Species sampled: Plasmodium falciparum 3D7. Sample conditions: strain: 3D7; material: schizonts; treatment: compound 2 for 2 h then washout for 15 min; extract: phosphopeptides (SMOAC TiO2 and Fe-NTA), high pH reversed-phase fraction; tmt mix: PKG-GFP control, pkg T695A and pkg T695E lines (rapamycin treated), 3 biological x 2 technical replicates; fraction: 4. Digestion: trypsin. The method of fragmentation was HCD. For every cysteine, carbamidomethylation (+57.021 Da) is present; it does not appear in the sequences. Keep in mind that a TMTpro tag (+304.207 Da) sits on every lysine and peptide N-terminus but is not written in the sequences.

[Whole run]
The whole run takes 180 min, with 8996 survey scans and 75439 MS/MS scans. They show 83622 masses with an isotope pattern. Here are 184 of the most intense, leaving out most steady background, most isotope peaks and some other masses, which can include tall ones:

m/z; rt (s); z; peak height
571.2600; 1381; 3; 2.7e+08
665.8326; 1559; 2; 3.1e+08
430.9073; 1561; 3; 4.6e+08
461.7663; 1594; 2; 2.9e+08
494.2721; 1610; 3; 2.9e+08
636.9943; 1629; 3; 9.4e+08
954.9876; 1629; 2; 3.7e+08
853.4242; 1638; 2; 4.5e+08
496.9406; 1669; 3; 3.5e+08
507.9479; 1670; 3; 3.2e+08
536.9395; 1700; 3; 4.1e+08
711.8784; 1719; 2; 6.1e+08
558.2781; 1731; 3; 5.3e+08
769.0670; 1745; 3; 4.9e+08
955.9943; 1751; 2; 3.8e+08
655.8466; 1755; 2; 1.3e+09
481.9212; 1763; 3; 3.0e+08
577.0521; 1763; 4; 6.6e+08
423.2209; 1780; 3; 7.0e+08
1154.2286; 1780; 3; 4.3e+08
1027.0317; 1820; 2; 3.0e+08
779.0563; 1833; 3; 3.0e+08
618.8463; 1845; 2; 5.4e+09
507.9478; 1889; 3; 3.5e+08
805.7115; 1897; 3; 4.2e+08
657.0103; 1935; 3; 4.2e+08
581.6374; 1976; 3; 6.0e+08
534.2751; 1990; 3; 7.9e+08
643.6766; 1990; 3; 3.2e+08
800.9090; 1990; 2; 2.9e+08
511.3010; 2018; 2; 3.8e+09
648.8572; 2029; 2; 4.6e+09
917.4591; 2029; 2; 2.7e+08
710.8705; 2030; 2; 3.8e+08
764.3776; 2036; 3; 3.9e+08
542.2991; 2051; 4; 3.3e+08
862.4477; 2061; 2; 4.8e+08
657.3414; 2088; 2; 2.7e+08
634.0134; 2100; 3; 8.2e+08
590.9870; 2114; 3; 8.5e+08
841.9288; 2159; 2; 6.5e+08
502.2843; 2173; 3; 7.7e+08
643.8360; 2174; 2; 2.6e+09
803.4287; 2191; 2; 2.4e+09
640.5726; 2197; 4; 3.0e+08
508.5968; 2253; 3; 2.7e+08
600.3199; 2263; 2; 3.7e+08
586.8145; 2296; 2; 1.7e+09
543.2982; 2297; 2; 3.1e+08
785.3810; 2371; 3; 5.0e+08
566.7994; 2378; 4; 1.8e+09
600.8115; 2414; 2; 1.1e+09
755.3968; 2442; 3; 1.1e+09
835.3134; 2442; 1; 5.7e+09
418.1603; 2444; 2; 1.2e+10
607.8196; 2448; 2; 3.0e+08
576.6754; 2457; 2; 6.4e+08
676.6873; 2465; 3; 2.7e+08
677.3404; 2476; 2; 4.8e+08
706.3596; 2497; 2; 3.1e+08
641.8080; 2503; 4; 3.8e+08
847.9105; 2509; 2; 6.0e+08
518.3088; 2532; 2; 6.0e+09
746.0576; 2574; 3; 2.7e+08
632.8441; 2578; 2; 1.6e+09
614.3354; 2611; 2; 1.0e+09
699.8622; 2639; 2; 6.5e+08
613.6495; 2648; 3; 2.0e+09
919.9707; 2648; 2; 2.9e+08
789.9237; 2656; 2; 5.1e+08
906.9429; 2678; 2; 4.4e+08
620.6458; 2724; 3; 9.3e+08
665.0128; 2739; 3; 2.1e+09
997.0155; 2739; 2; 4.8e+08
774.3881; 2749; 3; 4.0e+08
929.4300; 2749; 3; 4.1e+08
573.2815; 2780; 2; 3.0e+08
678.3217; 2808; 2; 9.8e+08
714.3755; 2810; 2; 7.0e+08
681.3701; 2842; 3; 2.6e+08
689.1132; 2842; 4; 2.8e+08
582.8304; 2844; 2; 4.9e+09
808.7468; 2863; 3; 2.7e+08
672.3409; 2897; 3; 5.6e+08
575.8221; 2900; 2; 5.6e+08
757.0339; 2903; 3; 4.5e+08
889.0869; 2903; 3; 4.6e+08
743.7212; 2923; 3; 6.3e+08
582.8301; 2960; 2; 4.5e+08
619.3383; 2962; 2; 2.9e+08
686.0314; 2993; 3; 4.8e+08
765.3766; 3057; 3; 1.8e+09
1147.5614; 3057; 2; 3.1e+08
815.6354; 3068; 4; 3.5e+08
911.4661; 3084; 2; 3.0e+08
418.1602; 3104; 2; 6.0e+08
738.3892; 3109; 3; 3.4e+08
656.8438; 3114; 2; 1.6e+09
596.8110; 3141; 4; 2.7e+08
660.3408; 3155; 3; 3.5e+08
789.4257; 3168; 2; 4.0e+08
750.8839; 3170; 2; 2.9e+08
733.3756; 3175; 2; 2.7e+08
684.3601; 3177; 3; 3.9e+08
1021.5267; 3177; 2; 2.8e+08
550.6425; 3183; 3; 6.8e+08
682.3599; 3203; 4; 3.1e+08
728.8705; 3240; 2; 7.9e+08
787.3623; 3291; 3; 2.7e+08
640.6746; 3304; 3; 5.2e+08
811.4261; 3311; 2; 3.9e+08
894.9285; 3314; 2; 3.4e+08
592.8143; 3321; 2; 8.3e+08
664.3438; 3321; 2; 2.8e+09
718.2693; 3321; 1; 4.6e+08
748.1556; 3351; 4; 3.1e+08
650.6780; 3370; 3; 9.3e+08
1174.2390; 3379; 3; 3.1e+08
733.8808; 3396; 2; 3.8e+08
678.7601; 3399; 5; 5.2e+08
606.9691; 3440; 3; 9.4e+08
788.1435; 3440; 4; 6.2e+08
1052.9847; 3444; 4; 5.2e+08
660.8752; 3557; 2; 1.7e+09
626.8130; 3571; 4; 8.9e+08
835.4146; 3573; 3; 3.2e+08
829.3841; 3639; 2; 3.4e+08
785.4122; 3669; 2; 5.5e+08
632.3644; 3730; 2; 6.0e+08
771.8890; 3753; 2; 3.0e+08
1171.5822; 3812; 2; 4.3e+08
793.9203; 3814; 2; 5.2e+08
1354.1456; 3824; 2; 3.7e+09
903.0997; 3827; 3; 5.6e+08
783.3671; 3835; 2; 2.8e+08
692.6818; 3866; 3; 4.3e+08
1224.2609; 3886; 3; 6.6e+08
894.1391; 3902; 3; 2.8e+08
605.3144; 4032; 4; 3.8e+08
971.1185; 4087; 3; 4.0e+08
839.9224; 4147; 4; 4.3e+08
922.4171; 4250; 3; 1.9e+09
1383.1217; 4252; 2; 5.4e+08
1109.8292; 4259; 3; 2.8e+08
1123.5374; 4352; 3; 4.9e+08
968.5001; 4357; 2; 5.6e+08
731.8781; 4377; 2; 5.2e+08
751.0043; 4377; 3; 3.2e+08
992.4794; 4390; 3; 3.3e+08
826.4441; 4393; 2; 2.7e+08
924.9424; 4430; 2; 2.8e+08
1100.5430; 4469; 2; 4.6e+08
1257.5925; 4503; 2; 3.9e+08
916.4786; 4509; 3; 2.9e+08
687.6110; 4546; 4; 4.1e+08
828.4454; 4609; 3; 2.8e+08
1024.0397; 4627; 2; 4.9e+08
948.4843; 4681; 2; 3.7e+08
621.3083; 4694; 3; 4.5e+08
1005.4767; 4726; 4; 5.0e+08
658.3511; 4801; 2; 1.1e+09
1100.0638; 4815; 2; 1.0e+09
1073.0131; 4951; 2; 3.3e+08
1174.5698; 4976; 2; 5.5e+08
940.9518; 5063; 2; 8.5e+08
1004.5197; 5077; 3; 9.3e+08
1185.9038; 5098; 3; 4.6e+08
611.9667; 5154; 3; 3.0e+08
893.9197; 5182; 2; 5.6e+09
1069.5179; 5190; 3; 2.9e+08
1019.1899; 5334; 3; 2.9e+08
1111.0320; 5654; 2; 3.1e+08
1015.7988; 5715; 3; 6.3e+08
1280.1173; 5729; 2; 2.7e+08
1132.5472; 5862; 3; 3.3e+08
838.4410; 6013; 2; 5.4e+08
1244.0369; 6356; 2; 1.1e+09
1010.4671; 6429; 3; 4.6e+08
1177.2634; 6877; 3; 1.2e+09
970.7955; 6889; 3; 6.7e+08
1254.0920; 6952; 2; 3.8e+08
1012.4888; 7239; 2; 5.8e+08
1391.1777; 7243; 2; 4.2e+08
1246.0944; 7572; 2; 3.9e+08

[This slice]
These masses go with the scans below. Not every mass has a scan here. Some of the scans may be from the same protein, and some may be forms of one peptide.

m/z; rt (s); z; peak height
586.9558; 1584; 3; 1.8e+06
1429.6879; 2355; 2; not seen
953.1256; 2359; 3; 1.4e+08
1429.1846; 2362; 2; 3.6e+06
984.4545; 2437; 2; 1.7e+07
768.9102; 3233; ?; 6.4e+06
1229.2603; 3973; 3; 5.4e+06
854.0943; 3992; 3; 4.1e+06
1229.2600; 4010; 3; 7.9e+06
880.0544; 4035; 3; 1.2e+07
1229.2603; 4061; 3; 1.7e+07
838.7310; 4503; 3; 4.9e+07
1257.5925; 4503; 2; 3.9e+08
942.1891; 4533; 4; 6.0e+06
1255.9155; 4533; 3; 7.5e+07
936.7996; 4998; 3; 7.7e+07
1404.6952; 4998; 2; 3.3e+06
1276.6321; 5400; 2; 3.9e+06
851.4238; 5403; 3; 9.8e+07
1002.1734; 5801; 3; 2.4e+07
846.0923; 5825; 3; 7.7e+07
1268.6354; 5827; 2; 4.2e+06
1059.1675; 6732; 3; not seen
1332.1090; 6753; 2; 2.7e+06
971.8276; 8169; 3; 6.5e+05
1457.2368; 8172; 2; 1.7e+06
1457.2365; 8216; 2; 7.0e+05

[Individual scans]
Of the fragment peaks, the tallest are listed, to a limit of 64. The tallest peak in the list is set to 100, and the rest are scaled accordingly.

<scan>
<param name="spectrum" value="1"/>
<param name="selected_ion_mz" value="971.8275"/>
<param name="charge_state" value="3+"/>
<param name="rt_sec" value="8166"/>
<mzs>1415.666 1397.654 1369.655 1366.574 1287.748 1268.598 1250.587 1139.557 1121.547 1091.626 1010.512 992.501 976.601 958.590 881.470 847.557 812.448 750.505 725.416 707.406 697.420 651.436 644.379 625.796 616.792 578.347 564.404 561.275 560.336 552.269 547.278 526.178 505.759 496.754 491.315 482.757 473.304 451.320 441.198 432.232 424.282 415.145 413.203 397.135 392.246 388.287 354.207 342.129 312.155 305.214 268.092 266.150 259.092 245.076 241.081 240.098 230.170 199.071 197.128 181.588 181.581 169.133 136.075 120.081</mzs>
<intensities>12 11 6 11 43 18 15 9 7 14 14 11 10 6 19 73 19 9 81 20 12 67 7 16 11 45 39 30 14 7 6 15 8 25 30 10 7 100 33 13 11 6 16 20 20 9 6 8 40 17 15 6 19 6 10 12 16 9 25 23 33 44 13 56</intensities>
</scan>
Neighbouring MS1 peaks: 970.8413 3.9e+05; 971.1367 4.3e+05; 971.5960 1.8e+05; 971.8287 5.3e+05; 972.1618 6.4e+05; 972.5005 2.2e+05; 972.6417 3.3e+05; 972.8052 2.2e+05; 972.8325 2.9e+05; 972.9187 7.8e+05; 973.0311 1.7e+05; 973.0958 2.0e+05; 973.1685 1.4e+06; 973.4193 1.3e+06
Likeliest peptide: SVSFSS(+79.97)EEEFIPVDEPVSLK
ID confidence: 98%
From: Ribosome quality control complex subunit 2 (PF3D7_1202600, A0A144A0J9)
Fragment assignments: 451.32 y1, 564.40 y2, 651.44 y3, 750.51 y4, 847.56 y5, 424.28 y5^2, 976.60 y6, 1091.63 y7, 1287.75 y9, 644.38 y9^2, 392.25 b1, 491.32 b2, 578.35 b3, 725.42 b4, 812.45 b5, 1366.57 b9, 958.59 y6-H2O, 473.30 b2-H2O, 560.34 b3-H2O, 707.41 b4-H2O, 881.47 b6-H3PO4, 1010.51 b7-H3PO4, 1139.56 b8-H3PO4, 1268.60 b9-H3PO4, 1415.67 b10-H3PO4, 697.42 a4, 169.13 int PV-CO, 197.13 int PV, 241.08 int EE-H2O, 245.08 int DE, 259.09 int EE, 312.16 int PVD, 342.13 int DEP, 413.20 int EPVS, 441.20 int PVDE, 120.08 F immonium, 305.21 intact tag

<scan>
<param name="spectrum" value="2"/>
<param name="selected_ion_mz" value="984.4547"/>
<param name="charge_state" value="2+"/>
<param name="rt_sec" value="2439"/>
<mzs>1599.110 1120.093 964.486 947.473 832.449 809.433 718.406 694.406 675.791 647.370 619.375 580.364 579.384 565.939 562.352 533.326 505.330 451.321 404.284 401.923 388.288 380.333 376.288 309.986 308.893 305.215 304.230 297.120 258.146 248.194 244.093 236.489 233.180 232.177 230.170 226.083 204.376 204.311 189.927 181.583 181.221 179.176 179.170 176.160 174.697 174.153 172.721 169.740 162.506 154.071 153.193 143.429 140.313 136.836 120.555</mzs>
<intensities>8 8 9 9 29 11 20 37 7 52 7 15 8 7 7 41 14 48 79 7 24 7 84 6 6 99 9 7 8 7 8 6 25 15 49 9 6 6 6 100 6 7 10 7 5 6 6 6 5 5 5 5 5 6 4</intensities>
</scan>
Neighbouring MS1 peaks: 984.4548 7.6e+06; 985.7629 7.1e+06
Likeliest peptide: VENANCS(+79.97)DNEK
ID confidence: 99%
From: Ribosome quality control complex subunit 2 (PF3D7_1202600, A0A144A0J9)
Fragment assignments: 451.32 y1, 580.36 y2, 694.41 y3, 809.43 y4, 404.28 b1, 533.33 b2, 647.37 b3, 718.41 b4, 832.45 b5, 562.35 y2-H2O, 376.29 a1, 505.33 a2, 619.38 a3, 226.08 int EN-H2O, 244.09 int EN, 305.22 intact tag

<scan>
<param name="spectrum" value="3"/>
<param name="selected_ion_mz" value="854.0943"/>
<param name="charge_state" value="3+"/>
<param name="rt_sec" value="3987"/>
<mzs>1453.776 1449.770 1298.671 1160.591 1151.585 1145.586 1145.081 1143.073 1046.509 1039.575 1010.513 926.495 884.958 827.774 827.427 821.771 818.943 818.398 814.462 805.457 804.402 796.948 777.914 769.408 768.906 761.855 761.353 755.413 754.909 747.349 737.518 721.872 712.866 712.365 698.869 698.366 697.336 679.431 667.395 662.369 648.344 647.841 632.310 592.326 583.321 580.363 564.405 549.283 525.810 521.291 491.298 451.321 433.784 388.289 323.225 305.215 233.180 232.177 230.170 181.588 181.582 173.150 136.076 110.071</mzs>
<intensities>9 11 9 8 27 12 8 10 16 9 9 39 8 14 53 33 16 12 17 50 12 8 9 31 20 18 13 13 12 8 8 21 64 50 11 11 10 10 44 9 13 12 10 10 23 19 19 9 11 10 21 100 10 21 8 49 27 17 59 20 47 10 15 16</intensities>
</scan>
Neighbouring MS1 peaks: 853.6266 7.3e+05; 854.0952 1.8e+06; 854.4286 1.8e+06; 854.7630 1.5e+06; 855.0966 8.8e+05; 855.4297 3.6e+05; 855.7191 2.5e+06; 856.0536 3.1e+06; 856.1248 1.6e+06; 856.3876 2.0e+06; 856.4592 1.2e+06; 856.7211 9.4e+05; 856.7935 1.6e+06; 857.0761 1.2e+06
Likeliest peptide: KEDS(+79.97)DEEIVCSEK
ID confidence: 99%
From: Ribosome quality control complex subunit 2 (PF3D7_1202600, A0A144A0J9)
Fragment assignments: 451.32 y1, 580.36 y2, 667.40 y3, 827.43 y4, 926.50 y5, 1039.58 y6, 737.52 b1, 433.78 b2^2, 491.30 b3^2, 632.31 b5^2, 761.35 b7^2, 1151.59 y7-NH3, 525.81 b4-H3PO4^2, 583.32 b5-H3PO4^2, 647.84 b6-H3PO4^2, 712.37 b7-H3PO4^2, 768.91 b8-H3PO4^2, 305.22 intact tag, 648.34 b6-H3PO4^2+i, 712.87 b7-H3PO4^2+i, 761.86 b7^2+i, 769.41 b8-H3PO4^2+i

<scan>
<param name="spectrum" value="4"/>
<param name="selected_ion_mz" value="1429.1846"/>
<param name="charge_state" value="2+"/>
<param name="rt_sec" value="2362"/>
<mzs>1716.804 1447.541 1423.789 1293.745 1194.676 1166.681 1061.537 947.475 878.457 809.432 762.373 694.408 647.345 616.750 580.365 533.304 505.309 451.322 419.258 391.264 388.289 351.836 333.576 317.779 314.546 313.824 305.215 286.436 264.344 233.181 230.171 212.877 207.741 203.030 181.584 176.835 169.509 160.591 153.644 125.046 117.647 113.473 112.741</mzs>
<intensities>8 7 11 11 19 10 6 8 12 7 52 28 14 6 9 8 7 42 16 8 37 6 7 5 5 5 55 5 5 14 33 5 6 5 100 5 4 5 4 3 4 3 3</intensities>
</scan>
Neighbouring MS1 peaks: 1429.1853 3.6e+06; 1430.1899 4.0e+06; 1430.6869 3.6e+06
Relative to scan 2, the neutral mass is about 889.46 Da heavier. Recurring here: scan 2's y1, y2, y3 and y4. Shifted by that mass: scan 2's b1 to 1293.75 (b6 here).
Likeliest peptide: NNNDKVENANCS(+79.97)DNEK
ID confidence: 99%
From: Ribosome quality control complex subunit 2 (PF3D7_1202600, A0A144A0J9)
Fragment assignments: 451.32 y1, 580.37 y2, 694.41 y3, 809.43 y4, 419.26 b1, 533.30 b2, 647.35 b3, 762.37 b4, 1194.68 b5, 1293.75 b6, 878.46 y5-H3PO4, 391.26 a1, 505.31 a2, 1166.68 a5, 305.22 intact tag

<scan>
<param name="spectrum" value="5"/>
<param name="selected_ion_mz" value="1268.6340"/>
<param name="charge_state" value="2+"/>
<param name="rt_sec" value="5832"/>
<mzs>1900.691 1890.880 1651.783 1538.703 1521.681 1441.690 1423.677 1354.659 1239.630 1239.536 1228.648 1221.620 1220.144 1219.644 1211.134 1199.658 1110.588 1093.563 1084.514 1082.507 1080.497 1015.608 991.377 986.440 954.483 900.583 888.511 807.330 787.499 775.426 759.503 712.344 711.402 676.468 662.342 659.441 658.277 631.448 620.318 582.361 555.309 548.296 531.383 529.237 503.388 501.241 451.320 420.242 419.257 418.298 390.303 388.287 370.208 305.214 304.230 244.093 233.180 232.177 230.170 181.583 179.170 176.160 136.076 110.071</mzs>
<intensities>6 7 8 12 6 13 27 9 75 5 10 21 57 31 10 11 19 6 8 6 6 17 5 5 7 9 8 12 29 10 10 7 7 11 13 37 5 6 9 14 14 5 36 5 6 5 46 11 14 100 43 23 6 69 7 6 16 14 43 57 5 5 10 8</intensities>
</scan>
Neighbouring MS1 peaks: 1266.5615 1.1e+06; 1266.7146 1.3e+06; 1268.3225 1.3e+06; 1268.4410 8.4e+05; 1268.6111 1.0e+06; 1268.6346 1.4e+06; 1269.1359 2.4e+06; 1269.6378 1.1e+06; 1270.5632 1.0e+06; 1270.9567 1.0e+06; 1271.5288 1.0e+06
Likeliest peptide: LLQQIDS(+79.97)DERNEEMK
ID confidence: 99%
From: Ribosome quality control complex subunit 2 (PF3D7_1202600, A0A144A0J9)
Fragment assignments: 451.32 y1, 582.36 y2, 711.40 y3, 954.48 y5, 1110.59 y6, 1239.63 y7, 620.32 y7^2, 1354.66 y8, 418.30 b1, 531.38 b2, 659.44 b3, 787.50 b4, 900.58 b5, 1015.61 b6, 1093.56 y6-NH3, 1221.62 y7-H2O, 1423.68 y9-H3PO4, 712.34 y9-H3PO4^2, 1538.70 y10-H3PO4, 1651.78 y11-H3PO4, 1199.66 b8-H3PO4, 390.30 a1, 503.39 a2, 631.45 a3, 759.50 a4, 1219.64 prec-H3PO4^2, 244.09 int NE, 370.21 int LQQ, 529.24 int ERNE, 305.21 intact tag, 1220.14 prec-H3PO4^2+i

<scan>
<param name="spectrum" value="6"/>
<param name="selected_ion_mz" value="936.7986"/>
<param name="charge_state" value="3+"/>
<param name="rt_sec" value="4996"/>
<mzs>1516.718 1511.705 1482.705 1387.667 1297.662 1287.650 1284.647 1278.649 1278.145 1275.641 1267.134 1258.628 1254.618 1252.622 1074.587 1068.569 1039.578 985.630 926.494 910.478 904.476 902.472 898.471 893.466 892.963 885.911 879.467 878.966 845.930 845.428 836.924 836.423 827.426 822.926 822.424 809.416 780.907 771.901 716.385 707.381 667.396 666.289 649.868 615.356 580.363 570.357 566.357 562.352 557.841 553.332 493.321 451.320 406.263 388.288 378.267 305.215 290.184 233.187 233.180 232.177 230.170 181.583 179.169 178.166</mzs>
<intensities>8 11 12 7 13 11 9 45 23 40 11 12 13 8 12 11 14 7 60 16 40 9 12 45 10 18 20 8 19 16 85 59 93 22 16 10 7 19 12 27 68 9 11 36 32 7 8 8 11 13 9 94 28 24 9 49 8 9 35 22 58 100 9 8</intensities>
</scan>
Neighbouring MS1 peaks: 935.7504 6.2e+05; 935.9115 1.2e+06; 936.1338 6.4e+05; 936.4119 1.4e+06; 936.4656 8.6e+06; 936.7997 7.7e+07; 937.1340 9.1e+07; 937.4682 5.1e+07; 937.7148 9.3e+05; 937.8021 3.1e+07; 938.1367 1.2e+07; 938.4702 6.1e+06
Compared with scan 3, the neutral mass is about 248.11 Da heavier. The peaks in common include scan 3's y1, y2, y3, y4, y5 and y6. Moved by the same mass, divided by the ion's charge: that scan's b1 to 985.63 (b3 here), b2^2 to 557.84 (b4^2 here), b3^2 to 615.36 (b5^2 here).
Likeliest peptide: TFKEDS(+79.97)DEEIVCSEK
ID confidence: 99%
From: Ribosome quality control complex subunit 2 (PF3D7_1202600, A0A144A0J9)
Fragment assignments: 451.32 y1, 580.36 y2, 667.40 y3, 827.43 y4, 926.49 y5, 1039.58 y6, 1297.66 y8, 406.26 b1, 553.33 b2, 985.63 b3, 493.32 b3^2, 557.84 b4^2, 615.36 b5^2, 562.35 y2-H2O, 809.42 y4-H2O, 649.87 b6-H3PO4^2, 707.38 b7-H3PO4^2, 771.90 b8-H3PO4^2, 836.42 b9-H3PO4^2, 892.96 b10-H3PO4^2, 378.27 a1, 305.22 intact tag, 836.92 b9-H3PO4^2+i

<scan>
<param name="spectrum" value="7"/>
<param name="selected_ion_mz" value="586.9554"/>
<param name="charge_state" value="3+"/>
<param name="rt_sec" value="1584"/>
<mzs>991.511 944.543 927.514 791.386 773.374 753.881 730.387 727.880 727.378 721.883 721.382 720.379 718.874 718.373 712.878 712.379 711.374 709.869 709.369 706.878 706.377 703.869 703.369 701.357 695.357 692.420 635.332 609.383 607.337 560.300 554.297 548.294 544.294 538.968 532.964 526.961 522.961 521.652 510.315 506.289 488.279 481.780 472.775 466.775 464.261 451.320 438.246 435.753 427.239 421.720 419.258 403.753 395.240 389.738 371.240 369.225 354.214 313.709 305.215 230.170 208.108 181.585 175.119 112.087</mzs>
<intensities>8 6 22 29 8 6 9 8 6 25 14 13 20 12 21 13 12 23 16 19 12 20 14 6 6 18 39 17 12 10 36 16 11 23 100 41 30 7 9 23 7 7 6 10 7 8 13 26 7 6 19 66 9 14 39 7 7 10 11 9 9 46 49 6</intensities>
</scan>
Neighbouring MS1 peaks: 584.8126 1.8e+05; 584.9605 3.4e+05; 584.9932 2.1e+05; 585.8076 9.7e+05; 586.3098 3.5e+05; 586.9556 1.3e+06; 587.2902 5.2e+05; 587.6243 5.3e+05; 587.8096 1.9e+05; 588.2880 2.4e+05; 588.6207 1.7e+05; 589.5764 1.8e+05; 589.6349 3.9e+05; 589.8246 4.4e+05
Likeliest peptide: NSESS(+79.97)PM(+15.99)VRPVR
ID confidence: 85%
Also possible: NSES(+79.97)SPM(+15.99)VRPVR - 10%
From: Ribosome quality control complex subunit 2 (PF3D7_1202600, A0A144A0J9)
Fragment assignments, assuming the first: 175.12 y1, 371.24 y3, 313.71 y5^2, 435.75 y7^2, 419.26 b1, 506.29 b2, 635.33 b3, 354.21 y3-NH3, 510.32 y4-NH3, 609.38 y5-NH3, 403.75 y7-CH4SO^2, 427.24 y7-NH3^2, 488.28 b2-H2O, 791.39 b5-H3PO4, 607.34 a3, 554.30 prec-H3PO4^3, 112.09 R-NH3 immonium, 305.22 intact tag

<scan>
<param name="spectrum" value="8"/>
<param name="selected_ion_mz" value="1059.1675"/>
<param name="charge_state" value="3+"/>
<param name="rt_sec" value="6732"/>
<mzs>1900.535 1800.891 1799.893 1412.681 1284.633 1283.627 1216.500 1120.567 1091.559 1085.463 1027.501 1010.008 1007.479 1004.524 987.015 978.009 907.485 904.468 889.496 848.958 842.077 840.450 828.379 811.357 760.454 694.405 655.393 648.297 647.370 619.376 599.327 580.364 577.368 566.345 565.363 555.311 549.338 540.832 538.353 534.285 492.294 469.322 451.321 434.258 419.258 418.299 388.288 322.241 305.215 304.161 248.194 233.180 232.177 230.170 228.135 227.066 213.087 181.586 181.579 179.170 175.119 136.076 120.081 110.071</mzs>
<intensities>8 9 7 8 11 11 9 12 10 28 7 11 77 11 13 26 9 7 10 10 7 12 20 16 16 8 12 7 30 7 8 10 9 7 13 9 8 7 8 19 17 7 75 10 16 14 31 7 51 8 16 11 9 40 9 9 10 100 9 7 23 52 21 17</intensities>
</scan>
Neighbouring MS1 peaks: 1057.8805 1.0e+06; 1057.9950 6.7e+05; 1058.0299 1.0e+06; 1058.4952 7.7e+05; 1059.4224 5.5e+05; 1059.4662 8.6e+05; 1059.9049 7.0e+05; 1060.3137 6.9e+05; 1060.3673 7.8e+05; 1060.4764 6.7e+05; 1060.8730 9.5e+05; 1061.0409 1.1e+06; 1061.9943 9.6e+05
Likeliest peptide: KTVS(+79.97)FS(+79.97)SEEEYIPVYQSEER
ID confidence: 45%
Also possible: KTVS(+79.97)FSS(+79.97)EEEYIPVYQSEER - 40%; KTVSFS(+79.97)S(+79.97)EEEYIPVYQSEER - 5%
From: Ribosome quality control complex subunit 2 (PF3D7_1202600, A0A144A0J9)
Fragment assignments, assuming the first: 175.12 y1, 304.16 y2, 648.30 y5, 811.36 y6, 1007.48 y8, 1120.57 y9, 1283.63 y10, 1412.68 y11, 469.32 b3^2, 577.37 b5-H3PO4^2, 120.08 F immonium, 136.08 Y immonium, 305.22 intact tag, 1284.63 y10+i

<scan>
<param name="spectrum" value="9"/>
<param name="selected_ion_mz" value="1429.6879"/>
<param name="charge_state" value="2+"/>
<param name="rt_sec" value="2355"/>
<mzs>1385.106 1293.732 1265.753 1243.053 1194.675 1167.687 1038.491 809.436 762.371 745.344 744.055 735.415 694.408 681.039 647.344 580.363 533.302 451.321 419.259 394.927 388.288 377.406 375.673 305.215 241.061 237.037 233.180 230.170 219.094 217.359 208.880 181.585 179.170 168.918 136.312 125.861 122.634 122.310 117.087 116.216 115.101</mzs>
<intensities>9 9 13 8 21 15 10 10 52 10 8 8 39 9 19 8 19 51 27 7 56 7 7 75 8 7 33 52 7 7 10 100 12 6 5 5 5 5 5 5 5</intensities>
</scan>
Likeliest peptide: NNNDKVENANCS(+79.97)DNEK via the M+1 peak
ID confidence: 98%
From: Ribosome quality control complex subunit 2 (PF3D7_1202600, A0A144A0J9)
Fragment assignments: 451.32 y1, 580.36 y2, 694.41 y3, 809.44 y4, 419.26 b1, 533.30 b2, 647.34 b3, 762.37 b4, 1194.68 b5, 1038.49 y6-H3PO4, 745.34 b4-NH3, 305.22 intact tag

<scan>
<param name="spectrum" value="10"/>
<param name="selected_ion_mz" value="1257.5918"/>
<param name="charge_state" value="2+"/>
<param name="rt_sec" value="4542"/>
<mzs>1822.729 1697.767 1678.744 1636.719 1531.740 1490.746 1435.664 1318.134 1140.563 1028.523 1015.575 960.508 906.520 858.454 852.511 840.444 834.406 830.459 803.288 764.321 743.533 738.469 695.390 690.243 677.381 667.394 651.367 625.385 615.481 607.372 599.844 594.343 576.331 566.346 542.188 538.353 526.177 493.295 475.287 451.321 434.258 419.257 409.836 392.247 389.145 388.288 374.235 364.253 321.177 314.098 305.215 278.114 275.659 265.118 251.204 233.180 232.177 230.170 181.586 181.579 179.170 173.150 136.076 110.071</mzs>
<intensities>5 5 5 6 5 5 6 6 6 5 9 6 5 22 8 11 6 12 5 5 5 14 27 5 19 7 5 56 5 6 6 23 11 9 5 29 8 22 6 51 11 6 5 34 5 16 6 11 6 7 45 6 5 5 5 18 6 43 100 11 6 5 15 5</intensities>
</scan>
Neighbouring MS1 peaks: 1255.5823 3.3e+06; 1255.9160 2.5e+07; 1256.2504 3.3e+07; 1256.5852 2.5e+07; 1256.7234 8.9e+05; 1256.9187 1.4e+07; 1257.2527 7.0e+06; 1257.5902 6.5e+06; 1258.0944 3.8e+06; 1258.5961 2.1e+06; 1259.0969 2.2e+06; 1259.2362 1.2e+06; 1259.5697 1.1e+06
Likeliest peptide: STTTYTS(+79.97)EDEYNISSK
ID confidence: 55%
Also possible: STTTYT(+79.97)SEDEYNISSK - 45%
From: Ribosome quality control complex subunit 2 (PF3D7_1202600, A0A144A0J9)
Fragment assignments, assuming the first: 451.32 y1, 538.35 y2, 625.39 y3, 738.47 y4, 852.51 y5, 1015.58 y6, 392.25 b1, 493.30 b2, 594.34 b3, 695.39 b4, 858.45 b5, 607.37 y3-H2O, 475.29 b2-H2O, 576.33 b3-H2O, 677.38 b4-H2O, 840.44 b5-H2O, 1028.52 b7-H3PO4, 1678.74 b12-H3PO4, 364.25 a1, 566.35 a3, 667.39 a4, 830.46 a5, 265.12 int TY, 278.11 int YN, 136.08 Y immonium, 305.22 intact tag

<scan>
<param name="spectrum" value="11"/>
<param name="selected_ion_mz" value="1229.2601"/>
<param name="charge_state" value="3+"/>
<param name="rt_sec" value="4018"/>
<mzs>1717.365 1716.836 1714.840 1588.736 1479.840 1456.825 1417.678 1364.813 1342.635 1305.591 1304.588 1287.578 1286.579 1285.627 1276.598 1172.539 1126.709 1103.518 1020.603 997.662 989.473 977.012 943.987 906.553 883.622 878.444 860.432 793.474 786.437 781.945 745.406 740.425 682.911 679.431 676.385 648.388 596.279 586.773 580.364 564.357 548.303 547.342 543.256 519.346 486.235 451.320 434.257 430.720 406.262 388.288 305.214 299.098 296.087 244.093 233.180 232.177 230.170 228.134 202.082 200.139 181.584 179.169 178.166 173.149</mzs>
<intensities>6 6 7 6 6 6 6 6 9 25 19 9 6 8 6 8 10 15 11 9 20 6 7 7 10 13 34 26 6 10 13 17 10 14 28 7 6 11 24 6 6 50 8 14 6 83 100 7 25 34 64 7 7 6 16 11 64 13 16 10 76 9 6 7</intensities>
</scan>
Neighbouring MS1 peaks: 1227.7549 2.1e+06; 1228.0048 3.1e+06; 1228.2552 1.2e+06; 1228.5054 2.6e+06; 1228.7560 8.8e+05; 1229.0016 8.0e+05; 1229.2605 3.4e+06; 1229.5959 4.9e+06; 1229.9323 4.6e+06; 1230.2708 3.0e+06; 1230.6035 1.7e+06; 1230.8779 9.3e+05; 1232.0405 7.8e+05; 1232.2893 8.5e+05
Likeliest peptide: EIES(+79.97)DENSNIGNINSDNSNEENKK
ID confidence: 75%
Also possible: EIESDENS(+79.97)NIGNINSDNSNEENKK - 25%
From: Ribosome quality control complex subunit 2 (PF3D7_1202600, A0A144A0J9)
Fragment assignments, assuming the first: 451.32 y1, 883.62 y2, 997.66 y3, 1126.71 y4, 1456.83 y7, 943.99 y11^2, 434.26 b1, 547.34 b2, 676.39 b3, 745.41 b4-H3PO4, 860.43 b5-H3PO4, 989.47 b6-H3PO4, 1103.52 b7-H3PO4, 1304.59 b9-H3PO4, 1417.68 b10-H3PO4, 1588.74 b12-H3PO4, 406.26 a1, 519.35 a2, 648.39 a3, 200.14 int NI-CO, 202.08 int NS, 228.13 int NI, 244.09 int EN, 305.21 intact tag, 1305.59 b9-H3PO4+i

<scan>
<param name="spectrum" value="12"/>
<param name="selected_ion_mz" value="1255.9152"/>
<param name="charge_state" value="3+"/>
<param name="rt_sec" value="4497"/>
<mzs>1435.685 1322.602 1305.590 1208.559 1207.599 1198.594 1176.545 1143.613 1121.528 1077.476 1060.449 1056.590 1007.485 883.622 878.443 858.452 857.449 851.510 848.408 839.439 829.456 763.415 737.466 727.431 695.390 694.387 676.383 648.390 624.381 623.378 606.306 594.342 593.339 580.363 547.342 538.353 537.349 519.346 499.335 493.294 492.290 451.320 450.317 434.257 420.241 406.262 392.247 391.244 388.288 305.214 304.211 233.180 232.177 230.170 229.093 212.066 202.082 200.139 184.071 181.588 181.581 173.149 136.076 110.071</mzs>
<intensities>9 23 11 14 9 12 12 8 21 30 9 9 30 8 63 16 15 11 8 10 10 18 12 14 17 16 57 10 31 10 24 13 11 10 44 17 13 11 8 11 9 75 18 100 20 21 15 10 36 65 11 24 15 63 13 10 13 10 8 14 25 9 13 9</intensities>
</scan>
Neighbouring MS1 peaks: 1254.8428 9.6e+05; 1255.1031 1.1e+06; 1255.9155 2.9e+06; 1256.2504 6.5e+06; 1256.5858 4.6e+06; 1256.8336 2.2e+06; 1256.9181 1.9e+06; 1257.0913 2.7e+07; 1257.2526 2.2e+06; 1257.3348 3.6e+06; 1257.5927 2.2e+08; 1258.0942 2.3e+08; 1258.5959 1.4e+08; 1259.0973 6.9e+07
Likeliest peptide: EIESDENSNIGNINS(+79.97)DNS(+79.97)NEENKK
ID confidence: 99%
From: Ribosome quality control complex subunit 2 (PF3D7_1202600, A0A144A0J9)
Fragment assignments: 451.32 y1, 883.62 y2, 499.34 y3^2, 434.26 b1, 547.34 b2, 676.38 b3, 763.42 b4, 878.44 b5, 1007.49 b6, 1121.53 b7, 1208.56 b8, 1322.60 b9, 1435.69 b10, 406.26 a1, 519.35 a2, 648.39 a3, 184.07 int NS-H2O, 202.08 int NS, 305.21 intact tag

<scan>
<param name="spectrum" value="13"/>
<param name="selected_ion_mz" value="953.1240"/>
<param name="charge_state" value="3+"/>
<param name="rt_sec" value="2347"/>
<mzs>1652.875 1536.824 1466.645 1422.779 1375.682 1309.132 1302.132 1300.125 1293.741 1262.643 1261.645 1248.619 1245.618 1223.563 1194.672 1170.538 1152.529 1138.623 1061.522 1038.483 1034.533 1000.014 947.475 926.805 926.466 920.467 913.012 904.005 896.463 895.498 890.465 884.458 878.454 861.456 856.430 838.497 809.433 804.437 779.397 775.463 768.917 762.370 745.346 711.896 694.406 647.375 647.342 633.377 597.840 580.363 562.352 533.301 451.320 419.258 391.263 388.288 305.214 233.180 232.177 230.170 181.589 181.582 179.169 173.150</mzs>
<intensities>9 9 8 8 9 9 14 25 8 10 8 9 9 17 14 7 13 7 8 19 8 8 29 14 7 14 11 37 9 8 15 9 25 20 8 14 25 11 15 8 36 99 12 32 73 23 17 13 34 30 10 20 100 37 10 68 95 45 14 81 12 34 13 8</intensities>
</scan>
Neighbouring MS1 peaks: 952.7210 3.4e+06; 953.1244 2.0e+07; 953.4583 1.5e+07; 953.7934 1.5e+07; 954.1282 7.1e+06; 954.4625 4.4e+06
The same neutral mass as scan 4, in a different charge state and at about the same time. The peaks in common include that scan's b3, b4, b5, b6, y1, y2, y3 and y4.
Likeliest peptide: NNNDKVENANCS(+79.97)DNEK
ID confidence: 99%
From: Ribosome quality control complex subunit 2 (PF3D7_1202600, A0A144A0J9)
Fragment assignments: 451.32 y1, 580.36 y2, 694.41 y3, 809.43 y4, 419.26 b1, 533.30 b2, 647.34 b3, 762.37 b4, 1194.67 b5, 597.84 b5^2, 1293.74 b6, 647.38 b6^2, 1422.78 b7, 711.90 b7^2, 1536.82 b8, 768.92 b8^2, 804.44 b9^2, 861.46 b10^2, 562.35 y2-H2O, 878.45 y5-H3PO4, 1038.48 y6-H3PO4, 1152.53 y7-H3PO4, 1223.56 y8-H3PO4, 1466.65 y10-H3PO4, 745.35 b4-NH3, 391.26 a1, 920.47 prec-H3PO4^3, 775.46 int KVEN, 305.21 intact tag

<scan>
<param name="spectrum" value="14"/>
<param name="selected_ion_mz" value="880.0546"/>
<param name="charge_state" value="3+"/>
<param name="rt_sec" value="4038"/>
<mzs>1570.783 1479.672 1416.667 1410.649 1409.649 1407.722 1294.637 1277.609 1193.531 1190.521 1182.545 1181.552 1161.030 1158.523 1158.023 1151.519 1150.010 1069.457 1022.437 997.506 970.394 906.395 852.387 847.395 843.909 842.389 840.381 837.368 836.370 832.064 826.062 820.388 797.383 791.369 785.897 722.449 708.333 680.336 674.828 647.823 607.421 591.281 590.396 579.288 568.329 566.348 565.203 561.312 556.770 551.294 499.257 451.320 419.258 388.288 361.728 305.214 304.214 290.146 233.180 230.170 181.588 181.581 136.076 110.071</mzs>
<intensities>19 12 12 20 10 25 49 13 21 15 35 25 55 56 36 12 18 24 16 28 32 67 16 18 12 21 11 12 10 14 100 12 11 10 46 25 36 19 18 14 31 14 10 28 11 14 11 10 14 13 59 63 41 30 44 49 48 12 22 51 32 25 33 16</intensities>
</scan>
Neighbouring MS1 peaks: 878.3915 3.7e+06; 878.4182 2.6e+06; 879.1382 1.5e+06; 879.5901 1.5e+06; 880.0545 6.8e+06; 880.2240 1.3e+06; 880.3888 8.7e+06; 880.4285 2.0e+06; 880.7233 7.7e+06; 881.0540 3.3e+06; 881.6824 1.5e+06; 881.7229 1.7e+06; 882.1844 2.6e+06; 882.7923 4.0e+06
Likeliest peptide: NCEM(+15.99)DYLLS(+79.97)DCDDRK
ID confidence: 99%
From: Ribosome quality control complex subunit 2 (PF3D7_1202600, A0A144A0J9)
Fragment assignments: 451.32 y1, 607.42 y2, 304.21 y2^2, 722.45 y3, 361.73 y3^2, 997.51 y5, 499.26 y5^2, 556.77 y6^2, 419.26 b1, 579.29 b2, 708.33 b3, 970.39 b5, 590.40 y2-NH3, 1181.55 y7-H3PO4, 591.28 y7-H3PO4^2, 1294.64 y8-H3PO4, 647.82 y8-H3PO4^2, 1407.72 y9-H3PO4, 1570.78 y10-H3PO4, 785.90 y10-H3PO4^2, 791.37 b4-CH4SO, 906.40 b5-CH4SO, 1069.46 b6-CH4SO, 1182.55 b7-CH4SO, 551.29 a2, 680.34 a3, 847.40 prec-H3PO4^3, 136.08 Y immonium, 305.21 intact tag

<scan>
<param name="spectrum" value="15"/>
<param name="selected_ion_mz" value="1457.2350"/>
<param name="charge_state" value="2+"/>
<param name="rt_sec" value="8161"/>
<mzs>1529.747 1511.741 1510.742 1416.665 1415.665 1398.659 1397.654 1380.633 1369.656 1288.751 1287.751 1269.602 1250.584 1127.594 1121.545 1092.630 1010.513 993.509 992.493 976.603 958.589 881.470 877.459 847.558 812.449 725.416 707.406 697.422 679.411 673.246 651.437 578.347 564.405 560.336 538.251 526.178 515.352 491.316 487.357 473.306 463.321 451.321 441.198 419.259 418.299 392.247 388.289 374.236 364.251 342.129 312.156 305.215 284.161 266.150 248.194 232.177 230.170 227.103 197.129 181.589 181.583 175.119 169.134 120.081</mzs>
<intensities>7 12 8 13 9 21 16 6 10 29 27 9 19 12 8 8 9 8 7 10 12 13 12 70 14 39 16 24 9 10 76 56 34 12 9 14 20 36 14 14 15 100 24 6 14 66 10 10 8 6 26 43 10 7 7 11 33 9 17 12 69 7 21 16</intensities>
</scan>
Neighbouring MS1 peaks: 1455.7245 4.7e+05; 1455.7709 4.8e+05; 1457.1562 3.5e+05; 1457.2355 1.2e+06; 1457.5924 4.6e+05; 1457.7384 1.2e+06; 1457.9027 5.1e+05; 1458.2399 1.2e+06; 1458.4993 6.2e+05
Same neutral mass as scan 1, at another charge and at about the same time. Shared peaks include that scan's b4, b5, y1, y2, y3, y5, y6 and y9.
Likeliest peptide: SVSFSS(+79.97)EEEFIPVDEPVSLK
ID confidence: 98%
From: Ribosome quality control complex subunit 2 (PF3D7_1202600, A0A144A0J9)
Fragment assignments: 451.32 y1, 564.41 y2, 651.44 y3, 847.56 y5, 976.60 y6, 1287.75 y9, 392.25 b1, 491.32 b2, 578.35 b3, 725.42 b4, 812.45 b5, 958.59 y6-H2O, 473.31 b2-H2O, 560.34 b3-H2O, 707.41 b4-H2O, 881.47 b6-H3PO4, 1010.51 b7-H3PO4, 1415.67 b10-H3PO4, 364.25 a1, 463.32 a2, 697.42 a4, 169.13 int PV-CO, 197.13 int PV, 227.10 int EP, 266.15 int PVS-H2O, 284.16 int PVS, 312.16 int PVD, 342.13 int DEP, 441.20 int PVDE, 538.25 int PVDEP, 120.08 F immonium, 305.22 intact tag, 1288.75 y9+i, 1416.67 b10-H3PO4+i

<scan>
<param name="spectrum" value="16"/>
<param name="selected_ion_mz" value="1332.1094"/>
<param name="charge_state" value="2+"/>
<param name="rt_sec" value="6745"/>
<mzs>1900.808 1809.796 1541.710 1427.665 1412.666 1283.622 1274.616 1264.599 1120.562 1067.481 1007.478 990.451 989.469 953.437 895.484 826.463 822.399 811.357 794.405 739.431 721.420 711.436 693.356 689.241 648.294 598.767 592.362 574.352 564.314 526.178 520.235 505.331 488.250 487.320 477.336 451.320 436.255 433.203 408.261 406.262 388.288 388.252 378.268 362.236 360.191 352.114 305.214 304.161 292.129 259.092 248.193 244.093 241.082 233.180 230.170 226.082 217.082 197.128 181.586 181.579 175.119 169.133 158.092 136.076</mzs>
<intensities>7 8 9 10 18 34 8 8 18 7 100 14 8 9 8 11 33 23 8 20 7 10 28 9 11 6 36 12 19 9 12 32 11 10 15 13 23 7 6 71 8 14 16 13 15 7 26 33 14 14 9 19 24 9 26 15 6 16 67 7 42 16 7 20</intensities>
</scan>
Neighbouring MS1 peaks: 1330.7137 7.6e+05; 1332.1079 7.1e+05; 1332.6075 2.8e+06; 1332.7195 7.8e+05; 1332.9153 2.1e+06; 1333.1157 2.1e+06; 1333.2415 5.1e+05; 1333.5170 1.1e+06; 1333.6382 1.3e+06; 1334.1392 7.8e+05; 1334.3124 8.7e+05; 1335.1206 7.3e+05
Likeliest peptide: TVSFSS(+79.97)EEEYIPVYQSEER
ID confidence: 98%
From: Ribosome quality control complex subunit 2 (PF3D7_1202600, A0A144A0J9)
Fragment assignments: 175.12 y1, 304.16 y2, 433.20 y3, 520.24 y4, 648.29 y5, 811.36 y6, 1007.48 y8, 1120.56 y9, 1283.62 y10, 1412.67 y11, 1541.71 y12, 406.26 b1, 505.33 b2, 592.36 b3, 739.43 b4, 826.46 b5, 158.09 y1-NH3, 989.47 y8-H2O, 990.45 y8-NH3, 487.32 b2-H2O, 574.35 b3-H2O, 721.42 b4-H2O, 895.48 b6-H3PO4, 378.27 a1, 477.34 a2, 711.44 a4, 169.13 int PV-CO, 197.13 int PV, 217.08 int SE, 241.08 int EE-H2O, 259.09 int EE, 292.13 int YQ, 360.19 int PVY, 488.25 int PVYQ, 136.08 Y immonium, 305.21 intact tag

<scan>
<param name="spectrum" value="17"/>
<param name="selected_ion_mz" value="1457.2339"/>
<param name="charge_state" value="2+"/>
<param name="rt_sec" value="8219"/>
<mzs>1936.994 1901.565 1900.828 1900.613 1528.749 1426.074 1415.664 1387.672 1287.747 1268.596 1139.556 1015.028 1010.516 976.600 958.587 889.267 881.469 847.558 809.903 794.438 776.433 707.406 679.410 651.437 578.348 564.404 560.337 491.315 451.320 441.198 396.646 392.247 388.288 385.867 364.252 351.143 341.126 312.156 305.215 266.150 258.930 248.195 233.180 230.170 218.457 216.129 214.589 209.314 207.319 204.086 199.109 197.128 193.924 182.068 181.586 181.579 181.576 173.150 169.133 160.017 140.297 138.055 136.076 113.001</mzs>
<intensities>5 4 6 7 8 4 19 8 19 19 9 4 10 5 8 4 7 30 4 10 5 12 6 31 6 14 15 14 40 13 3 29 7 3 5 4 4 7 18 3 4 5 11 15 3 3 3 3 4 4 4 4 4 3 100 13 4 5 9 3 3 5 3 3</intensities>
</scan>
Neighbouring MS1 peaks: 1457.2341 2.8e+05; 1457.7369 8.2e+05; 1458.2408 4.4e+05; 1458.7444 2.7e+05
Likeliest peptide: SVSFS(+79.97)SEEEFIPVDEPVSLK
ID confidence: 50%
Also possible: SVSFSS(+79.97)EEEFIPVDEPVSLK - 25%; SVS(+79.97)FSSEEEFIPVDEPVSLK - 25%
From: Ribosome quality control complex subunit 2 (PF3D7_1202600, A0A144A0J9)
Fragment assignments, assuming the first: 451.32 y1, 564.40 y2, 651.44 y3, 847.56 y5, 976.60 y6, 1287.75 y9, 392.25 b1, 491.32 b2, 578.35 b3, 958.59 y6-H2O, 560.34 b3-H2O, 707.41 b4-H2O, 794.44 b5-H3PO4, 881.47 b6-H3PO4, 1010.52 b7-H3PO4, 1139.56 b8-H3PO4, 1268.60 b9-H3PO4, 1415.66 b10-H3PO4, 1528.75 b11-H3PO4, 364.25 a1, 169.13 int PV-CO, 197.13 int PV, 312.16 int PVD, 441.20 int PVDE, 305.22 intact tag

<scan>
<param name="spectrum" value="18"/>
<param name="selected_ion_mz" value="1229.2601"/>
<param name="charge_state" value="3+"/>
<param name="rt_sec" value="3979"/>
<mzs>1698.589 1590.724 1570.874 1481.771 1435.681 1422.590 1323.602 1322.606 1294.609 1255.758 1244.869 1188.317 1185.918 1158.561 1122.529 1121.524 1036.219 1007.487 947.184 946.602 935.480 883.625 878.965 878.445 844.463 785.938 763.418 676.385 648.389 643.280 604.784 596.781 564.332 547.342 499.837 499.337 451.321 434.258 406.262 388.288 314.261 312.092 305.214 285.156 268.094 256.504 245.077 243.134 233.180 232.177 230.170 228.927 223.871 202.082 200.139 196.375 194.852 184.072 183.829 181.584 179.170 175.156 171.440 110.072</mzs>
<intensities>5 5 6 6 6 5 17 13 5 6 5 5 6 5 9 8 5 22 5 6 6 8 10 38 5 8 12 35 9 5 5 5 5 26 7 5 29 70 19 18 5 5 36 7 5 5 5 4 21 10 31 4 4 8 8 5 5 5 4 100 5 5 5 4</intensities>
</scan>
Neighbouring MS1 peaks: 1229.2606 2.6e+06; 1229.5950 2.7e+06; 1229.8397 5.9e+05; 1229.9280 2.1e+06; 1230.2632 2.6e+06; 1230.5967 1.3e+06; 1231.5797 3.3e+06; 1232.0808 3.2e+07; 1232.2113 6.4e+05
Relative to scan 12, the neutral mass is about 79.97 Da lighter. Recurring here: scan 12's b5, b6, b7, b9, b10, y1, y2 and y3^2.
Likeliest peptide: EIESDENSNIGNINS(+79.97)DNSNEENKK
ID confidence: 98%
From: Ribosome quality control complex subunit 2 (PF3D7_1202600, A0A144A0J9)
Fragment assignments: 451.32 y1, 883.63 y2, 499.34 y3^2, 1255.76 y5, 1570.87 y8, 785.94 y8^2, 434.26 b1, 547.34 b2, 676.39 b3, 763.42 b4, 878.45 b5, 1007.49 b6, 1121.52 b7, 1322.61 b9, 1435.68 b10, 406.26 a1, 648.39 a3, 1294.61 a9, 184.07 int NS-H2O, 202.08 int NS, 243.13 int IE, 245.08 int DE, 285.16 int NIG, 305.21 intact tag, 1122.53 b7+i, 1323.60 b9+i

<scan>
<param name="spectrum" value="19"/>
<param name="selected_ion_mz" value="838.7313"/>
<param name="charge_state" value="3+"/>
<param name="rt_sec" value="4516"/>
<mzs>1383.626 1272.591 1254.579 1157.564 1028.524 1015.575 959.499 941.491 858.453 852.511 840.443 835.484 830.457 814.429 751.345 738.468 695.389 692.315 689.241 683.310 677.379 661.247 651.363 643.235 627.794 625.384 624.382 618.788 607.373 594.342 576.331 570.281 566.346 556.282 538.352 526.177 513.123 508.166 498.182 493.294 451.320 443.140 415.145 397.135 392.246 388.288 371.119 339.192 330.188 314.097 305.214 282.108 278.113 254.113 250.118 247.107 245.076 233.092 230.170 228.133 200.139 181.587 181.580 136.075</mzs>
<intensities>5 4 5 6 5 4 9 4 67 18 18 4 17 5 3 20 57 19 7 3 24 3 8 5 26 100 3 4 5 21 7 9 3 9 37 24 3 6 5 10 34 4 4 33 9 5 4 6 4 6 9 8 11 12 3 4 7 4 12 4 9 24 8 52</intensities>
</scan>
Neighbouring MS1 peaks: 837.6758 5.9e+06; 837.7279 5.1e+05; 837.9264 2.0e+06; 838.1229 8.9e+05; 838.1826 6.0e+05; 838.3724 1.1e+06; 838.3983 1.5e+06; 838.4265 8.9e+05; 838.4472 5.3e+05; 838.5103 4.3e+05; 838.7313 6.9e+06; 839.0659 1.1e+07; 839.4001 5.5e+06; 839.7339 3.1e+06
Likeliest peptide: STTTYTS(+79.97)EDEYNISSK
ID confidence: 98%
From: Ribosome quality control complex subunit 2 (PF3D7_1202600, A0A144A0J9)
Fragment assignments: 451.32 y1, 538.35 y2, 625.38 y3, 738.47 y4, 852.51 y5, 1015.58 y6, 392.25 b1, 493.29 b2, 594.34 b3, 695.39 b4, 858.45 b5, 959.50 b6, 607.37 y3-H2O, 835.48 y5-NH3, 576.33 b3-H2O, 677.38 b4-H2O, 840.44 b5-H2O, 941.49 b6-H2O, 1028.52 b7-H3PO4, 1157.56 b8-H3PO4, 1272.59 b9-H3PO4, 566.35 a3, 830.46 a5, 200.14 int NI-CO, 228.13 int NI, 245.08 int ED, 250.12 int YN-CO, 278.11 int YN, 513.12 int TS(+79.97)ED, 136.08 Y immonium, 305.21 intact tag

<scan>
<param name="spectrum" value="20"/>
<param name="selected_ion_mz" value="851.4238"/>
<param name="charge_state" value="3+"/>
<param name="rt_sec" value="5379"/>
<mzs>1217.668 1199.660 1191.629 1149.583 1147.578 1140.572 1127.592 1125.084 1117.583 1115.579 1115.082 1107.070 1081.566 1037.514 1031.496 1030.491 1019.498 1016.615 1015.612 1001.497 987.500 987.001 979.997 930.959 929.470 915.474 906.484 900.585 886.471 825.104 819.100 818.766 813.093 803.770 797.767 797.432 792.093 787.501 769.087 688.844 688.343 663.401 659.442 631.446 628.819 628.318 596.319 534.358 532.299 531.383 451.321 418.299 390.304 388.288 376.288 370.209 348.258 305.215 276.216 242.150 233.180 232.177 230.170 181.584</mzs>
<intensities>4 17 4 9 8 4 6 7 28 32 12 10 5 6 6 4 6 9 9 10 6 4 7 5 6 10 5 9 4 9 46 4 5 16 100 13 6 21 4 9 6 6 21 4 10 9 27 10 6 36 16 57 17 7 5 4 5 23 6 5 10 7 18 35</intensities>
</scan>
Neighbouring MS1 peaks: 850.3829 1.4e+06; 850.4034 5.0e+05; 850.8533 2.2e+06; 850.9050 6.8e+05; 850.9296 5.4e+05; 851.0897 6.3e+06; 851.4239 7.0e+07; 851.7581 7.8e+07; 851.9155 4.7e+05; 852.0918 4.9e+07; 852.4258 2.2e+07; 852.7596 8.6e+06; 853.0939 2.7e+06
Against scan 5, this peptide measures about 16.00 Da heavier. The peaks in common include that scan's b1, b2, b3, b4, b5, b6 and y1. Moved by the same mass, divided by the ion's charge: that scan's y7^2 to 628.32.
Likeliest peptide: LLQQIDS(+79.97)DERNEEM(+15.99)K
ID confidence: 99%
From: Ribosome quality control complex subunit 2 (PF3D7_1202600, A0A144A0J9)
Fragment assignments: 451.32 y1, 628.32 y7^2, 418.30 b1, 531.38 b2, 659.44 b3, 787.50 b4, 900.59 b5, 1015.61 b6, 534.36 y2-CH4SO, 663.40 y3-CH4SO, 906.48 y5-CH4SO, 1191.63 y7-CH4SO, 596.32 y7-CH4SO^2, 1199.66 b8-H3PO4, 390.30 a1, 631.45 a3, 818.77 prec-H3PO4^3, 370.21 int LQQ, 305.22 intact tag, 628.82 y7^2+i, 1016.62 b6+i

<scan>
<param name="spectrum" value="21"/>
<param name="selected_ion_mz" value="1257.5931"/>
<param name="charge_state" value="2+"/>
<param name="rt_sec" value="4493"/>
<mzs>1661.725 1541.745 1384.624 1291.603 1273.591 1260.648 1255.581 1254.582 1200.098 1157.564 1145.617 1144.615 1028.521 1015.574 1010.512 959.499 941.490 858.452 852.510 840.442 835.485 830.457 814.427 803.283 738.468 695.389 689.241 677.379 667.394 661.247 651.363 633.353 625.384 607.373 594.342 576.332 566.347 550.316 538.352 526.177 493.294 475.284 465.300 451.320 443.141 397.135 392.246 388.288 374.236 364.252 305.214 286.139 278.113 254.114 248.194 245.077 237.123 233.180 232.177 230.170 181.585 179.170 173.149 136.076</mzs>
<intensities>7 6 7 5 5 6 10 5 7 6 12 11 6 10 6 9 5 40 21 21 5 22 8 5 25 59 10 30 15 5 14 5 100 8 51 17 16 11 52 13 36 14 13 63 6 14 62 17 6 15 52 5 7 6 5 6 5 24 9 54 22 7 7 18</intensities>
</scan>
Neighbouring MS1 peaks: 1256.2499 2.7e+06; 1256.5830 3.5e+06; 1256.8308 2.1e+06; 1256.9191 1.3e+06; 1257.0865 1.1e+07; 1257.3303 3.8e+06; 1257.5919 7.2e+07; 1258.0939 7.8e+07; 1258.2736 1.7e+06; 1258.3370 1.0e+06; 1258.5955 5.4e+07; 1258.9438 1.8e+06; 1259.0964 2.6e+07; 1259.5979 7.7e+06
Same neutral mass as scan 19, in a different charge state and at about the same time. Shared peaks include scan 19's b5, b6, y1, y2, y3, y4, y5 and y6.
Likeliest peptide: STTTYTS(+79.97)EDEYNISSK
ID confidence: 98%
From: Ribosome quality control complex subunit 2 (PF3D7_1202600, A0A144A0J9)
Fragment assignments: 451.32 y1, 538.35 y2, 625.38 y3, 738.47 y4, 852.51 y5, 1015.57 y6, 1144.62 y7, 392.25 b1, 493.29 b2, 594.34 b3, 695.39 b4, 858.45 b5, 959.50 b6, 607.37 y3-H2O, 835.49 y5-NH3, 475.28 b2-H2O, 576.33 b3-H2O, 677.38 b4-H2O, 840.44 b5-H2O, 941.49 b6-H2O, 1028.52 b7-H3PO4, 1157.56 b8-H3PO4, 364.25 a1, 465.30 a2, 566.35 a3, 667.39 a4, 830.46 a5, 245.08 int ED, 278.11 int YN, 136.08 Y immonium, 305.21 intact tag, 1145.62 y7+i

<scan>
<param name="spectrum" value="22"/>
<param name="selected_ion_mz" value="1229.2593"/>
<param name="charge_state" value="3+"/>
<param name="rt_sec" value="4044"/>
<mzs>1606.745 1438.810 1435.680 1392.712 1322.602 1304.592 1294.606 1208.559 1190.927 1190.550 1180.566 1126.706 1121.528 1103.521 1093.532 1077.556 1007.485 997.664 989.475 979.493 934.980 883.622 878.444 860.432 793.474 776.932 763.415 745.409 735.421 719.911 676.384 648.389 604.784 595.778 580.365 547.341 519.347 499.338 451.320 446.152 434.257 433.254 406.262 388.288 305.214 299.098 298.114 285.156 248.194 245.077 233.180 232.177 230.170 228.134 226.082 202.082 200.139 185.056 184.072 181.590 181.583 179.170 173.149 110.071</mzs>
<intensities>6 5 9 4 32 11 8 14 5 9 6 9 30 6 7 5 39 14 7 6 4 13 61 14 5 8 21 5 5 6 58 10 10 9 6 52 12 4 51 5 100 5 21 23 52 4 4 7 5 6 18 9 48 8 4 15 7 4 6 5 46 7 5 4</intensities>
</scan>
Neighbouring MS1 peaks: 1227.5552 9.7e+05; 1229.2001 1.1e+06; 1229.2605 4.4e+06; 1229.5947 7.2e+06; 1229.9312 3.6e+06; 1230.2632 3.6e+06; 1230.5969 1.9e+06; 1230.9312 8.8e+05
Same precursor as scan 18. A modification may sit on another residue here, which would move the fragments between the two sites. Recurring here: scan 18's b5, b6, b7, b9, b10, y1, y2 and y3^2.
Likeliest peptide: EIESDENSNIGNINSDNS(+79.97)NEENKK
ID confidence: 98%
From: Ribosome quality control complex subunit 2 (PF3D7_1202600, A0A144A0J9)
Fragment assignments: 451.32 y1, 883.62 y2, 997.66 y3, 499.34 y3^2, 1126.71 y4, 434.26 b1, 547.34 b2, 676.38 b3, 763.42 b4, 878.44 b5, 1007.49 b6, 1121.53 b7, 1208.56 b8, 1322.60 b9, 1435.68 b10, 1606.75 b12, 1438.81 y7-H3PO4, 719.91 y7-H3PO4^2, 776.93 y8-H3PO4^2, 934.98 y11-H3PO4^2, 745.41 b4-H2O, 860.43 b5-H2O, 989.48 b6-H2O, 1103.52 b7-H2O, 1190.55 b8-H2O, 1304.59 b9-H2O, 406.26 a1, 519.35 a2, 648.39 a3, 735.42 a4, 979.49 a6, 1093.53 a7, 1180.57 a8, 1294.61 a9, 184.07 int NS-H2O, 200.14 int NI-CO, 202.08 int NS, 228.13 int NI, 245.08 int DE, 285.16 int NIG, 446.15 int SDEN, 305.21 intact tag

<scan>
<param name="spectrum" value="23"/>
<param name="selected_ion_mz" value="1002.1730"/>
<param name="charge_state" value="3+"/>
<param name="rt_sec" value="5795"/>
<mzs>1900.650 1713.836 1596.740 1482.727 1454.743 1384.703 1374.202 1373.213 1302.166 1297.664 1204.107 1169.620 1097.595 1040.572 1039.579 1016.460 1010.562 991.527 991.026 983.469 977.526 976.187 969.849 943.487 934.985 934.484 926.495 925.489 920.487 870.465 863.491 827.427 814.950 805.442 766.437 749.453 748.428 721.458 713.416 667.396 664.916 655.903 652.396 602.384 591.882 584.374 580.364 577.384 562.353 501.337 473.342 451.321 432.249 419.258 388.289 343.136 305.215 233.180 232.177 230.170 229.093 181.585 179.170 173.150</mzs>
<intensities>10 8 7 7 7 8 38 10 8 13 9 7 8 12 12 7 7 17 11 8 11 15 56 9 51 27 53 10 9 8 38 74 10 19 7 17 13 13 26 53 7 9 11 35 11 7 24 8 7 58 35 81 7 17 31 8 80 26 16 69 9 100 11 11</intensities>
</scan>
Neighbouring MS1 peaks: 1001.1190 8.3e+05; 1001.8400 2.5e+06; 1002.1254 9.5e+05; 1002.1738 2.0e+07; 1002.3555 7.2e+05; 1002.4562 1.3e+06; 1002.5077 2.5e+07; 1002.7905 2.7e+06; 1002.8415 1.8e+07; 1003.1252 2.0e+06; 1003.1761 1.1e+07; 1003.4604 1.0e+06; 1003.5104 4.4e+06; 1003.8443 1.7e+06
Compared with scan 6, the neutral mass is about 196.12 Da heavier. The peaks in common include scan 6's y1, y2, y3, y4, y5, y6 and y8. Shifted by that mass, divided by the ion's charge: scan 6's b1 to 602.38 (b3 here), b2 to 749.45 (b4 here), b4^2 to 655.90 (b6^2 here), b5^2 to 713.42 (b7^2 here).
Likeliest peptide: PVTFKEDS(+79.97)DEEIVCSEK
ID confidence: 99%
From: Ribosome quality control complex subunit 2 (PF3D7_1202600, A0A144A0J9)
Fragment assignments: 451.32 y1, 580.36 y2, 667.40 y3, 827.43 y4, 926.50 y5, 1039.58 y6, 1297.66 y8, 501.34 b2, 602.38 b3, 749.45 b4, 655.90 b6^2, 713.42 b7^2, 983.47 b11^2, 562.35 y2-H2O, 1596.74 y11-H3PO4, 584.37 b3-H2O, 805.44 b9-H3PO4^2, 934.48 b11-H3PO4^2, 991.03 b12-H3PO4^2, 473.34 a2, 721.46 a4, 305.22 intact tag, 934.99 b11-H3PO4^2+i, 991.53 b12-H3PO4^2+i

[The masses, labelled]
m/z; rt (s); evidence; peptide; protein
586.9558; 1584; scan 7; NSESS(+79.97)PM(+15.99)VRPVR (site uncertain); Ribosome quality control complex subunit 2 (A0A144A0J9)
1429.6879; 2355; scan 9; NNNDKVENANCS(+79.97)DNEK via the M+1 peak; Ribosome quality control complex subunit 2 (A0A144A0J9)
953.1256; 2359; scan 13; NNNDKVENANCS(+79.97)DNEK; Ribosome quality control complex subunit 2 (A0A144A0J9)
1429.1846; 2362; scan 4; NNNDKVENANCS(+79.97)DNEK; Ribosome quality control complex subunit 2 (A0A144A0J9)
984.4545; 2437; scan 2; VENANCS(+79.97)DNEK; Ribosome quality control complex subunit 2 (A0A144A0J9)
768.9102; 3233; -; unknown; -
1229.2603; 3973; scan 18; EIESDENSNIGNINS(+79.97)DNSNEENKK; Ribosome quality control complex subunit 2 (A0A144A0J9)
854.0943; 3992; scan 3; KEDS(+79.97)DEEIVCSEK; Ribosome quality control complex subunit 2 (A0A144A0J9)
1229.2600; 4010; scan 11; EIES(+79.97)DENSNIGNINSDNSNEENKK (site uncertain); Ribosome quality control complex subunit 2 (A0A144A0J9)
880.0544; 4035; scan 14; NCEM(+15.99)DYLLS(+79.97)DCDDRK; Ribosome quality control complex subunit 2 (A0A144A0J9)
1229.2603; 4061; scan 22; EIESDENSNIGNINSDNS(+79.97)NEENKK; Ribosome quality control complex subunit 2 (A0A144A0J9)
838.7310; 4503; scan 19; STTTYTS(+79.97)EDEYNISSK; Ribosome quality control complex subunit 2 (A0A144A0J9)
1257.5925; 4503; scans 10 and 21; STTTYTS(+79.97)EDEYNISSK; Ribosome quality control complex subunit 2 (A0A144A0J9)
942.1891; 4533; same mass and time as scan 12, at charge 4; EIESDENSNIGNINS(+79.97)DNS(+79.97)NEENKK; Ribosome quality control complex subunit 2 (A0A144A0J9)
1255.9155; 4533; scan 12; EIESDENSNIGNINS(+79.97)DNS(+79.97)NEENKK; Ribosome quality control complex subunit 2 (A0A144A0J9)
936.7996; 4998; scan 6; TFKEDS(+79.97)DEEIVCSEK; Ribosome quality control complex subunit 2 (A0A144A0J9)
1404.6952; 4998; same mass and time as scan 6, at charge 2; TFKEDS(+79.97)DEEIVCSEK; Ribosome quality control complex subunit 2 (A0A144A0J9)
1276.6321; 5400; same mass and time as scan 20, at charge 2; LLQQIDS(+79.97)DERNEEM(+15.99)K; Ribosome quality control complex subunit 2 (A0A144A0J9)
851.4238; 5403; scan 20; LLQQIDS(+79.97)DERNEEM(+15.99)K; Ribosome quality control complex subunit 2 (A0A144A0J9)
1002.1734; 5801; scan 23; PVTFKEDS(+79.97)DEEIVCSEK; Ribosome quality control complex subunit 2 (A0A144A0J9)
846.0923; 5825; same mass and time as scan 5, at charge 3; LLQQIDS(+79.97)DERNEEMK; Ribosome quality control complex subunit 2 (A0A144A0J9)
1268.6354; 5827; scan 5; LLQQIDS(+79.97)DERNEEMK; Ribosome quality control complex subunit 2 (A0A144A0J9)
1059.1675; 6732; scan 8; KTVS(+79.97)FS(+79.97)SEEEYIPVYQSEER (site uncertain); Ribosome quality control complex subunit 2 (A0A144A0J9)
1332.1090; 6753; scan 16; TVSFSS(+79.97)EEEYIPVYQSEER; Ribosome quality control complex subunit 2 (A0A144A0J9)
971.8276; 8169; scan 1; SVSFSS(+79.97)EEEFIPVDEPVSLK; Ribosome quality control complex subunit 2 (A0A144A0J9)
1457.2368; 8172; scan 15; SVSFSS(+79.97)EEEFIPVDEPVSLK; Ribosome quality control complex subunit 2 (A0A144A0J9)
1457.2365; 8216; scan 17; SVSFS(+79.97)SEEEFIPVDEPVSLK (site uncertain); Ribosome quality control complex subunit 2 (A0A144A0J9)

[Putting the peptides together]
- Scans 1, 2, 3, 4, 5, 6, 7, 8, 9, 10, 11, 12, 13, 14, 15, 16, 17, 18, 19, 20, 21, 22 and 23: 13 peptides of Ribosome quality control complex subunit 2 (PF3D7_1202600, A0A144A0J9). These scans cover residues 304-319, 576-590, 1224-1240, 1313-1336, 1508-1527, 1548-1562, 1586-1613 and 1658-1677 of its 2180 residues.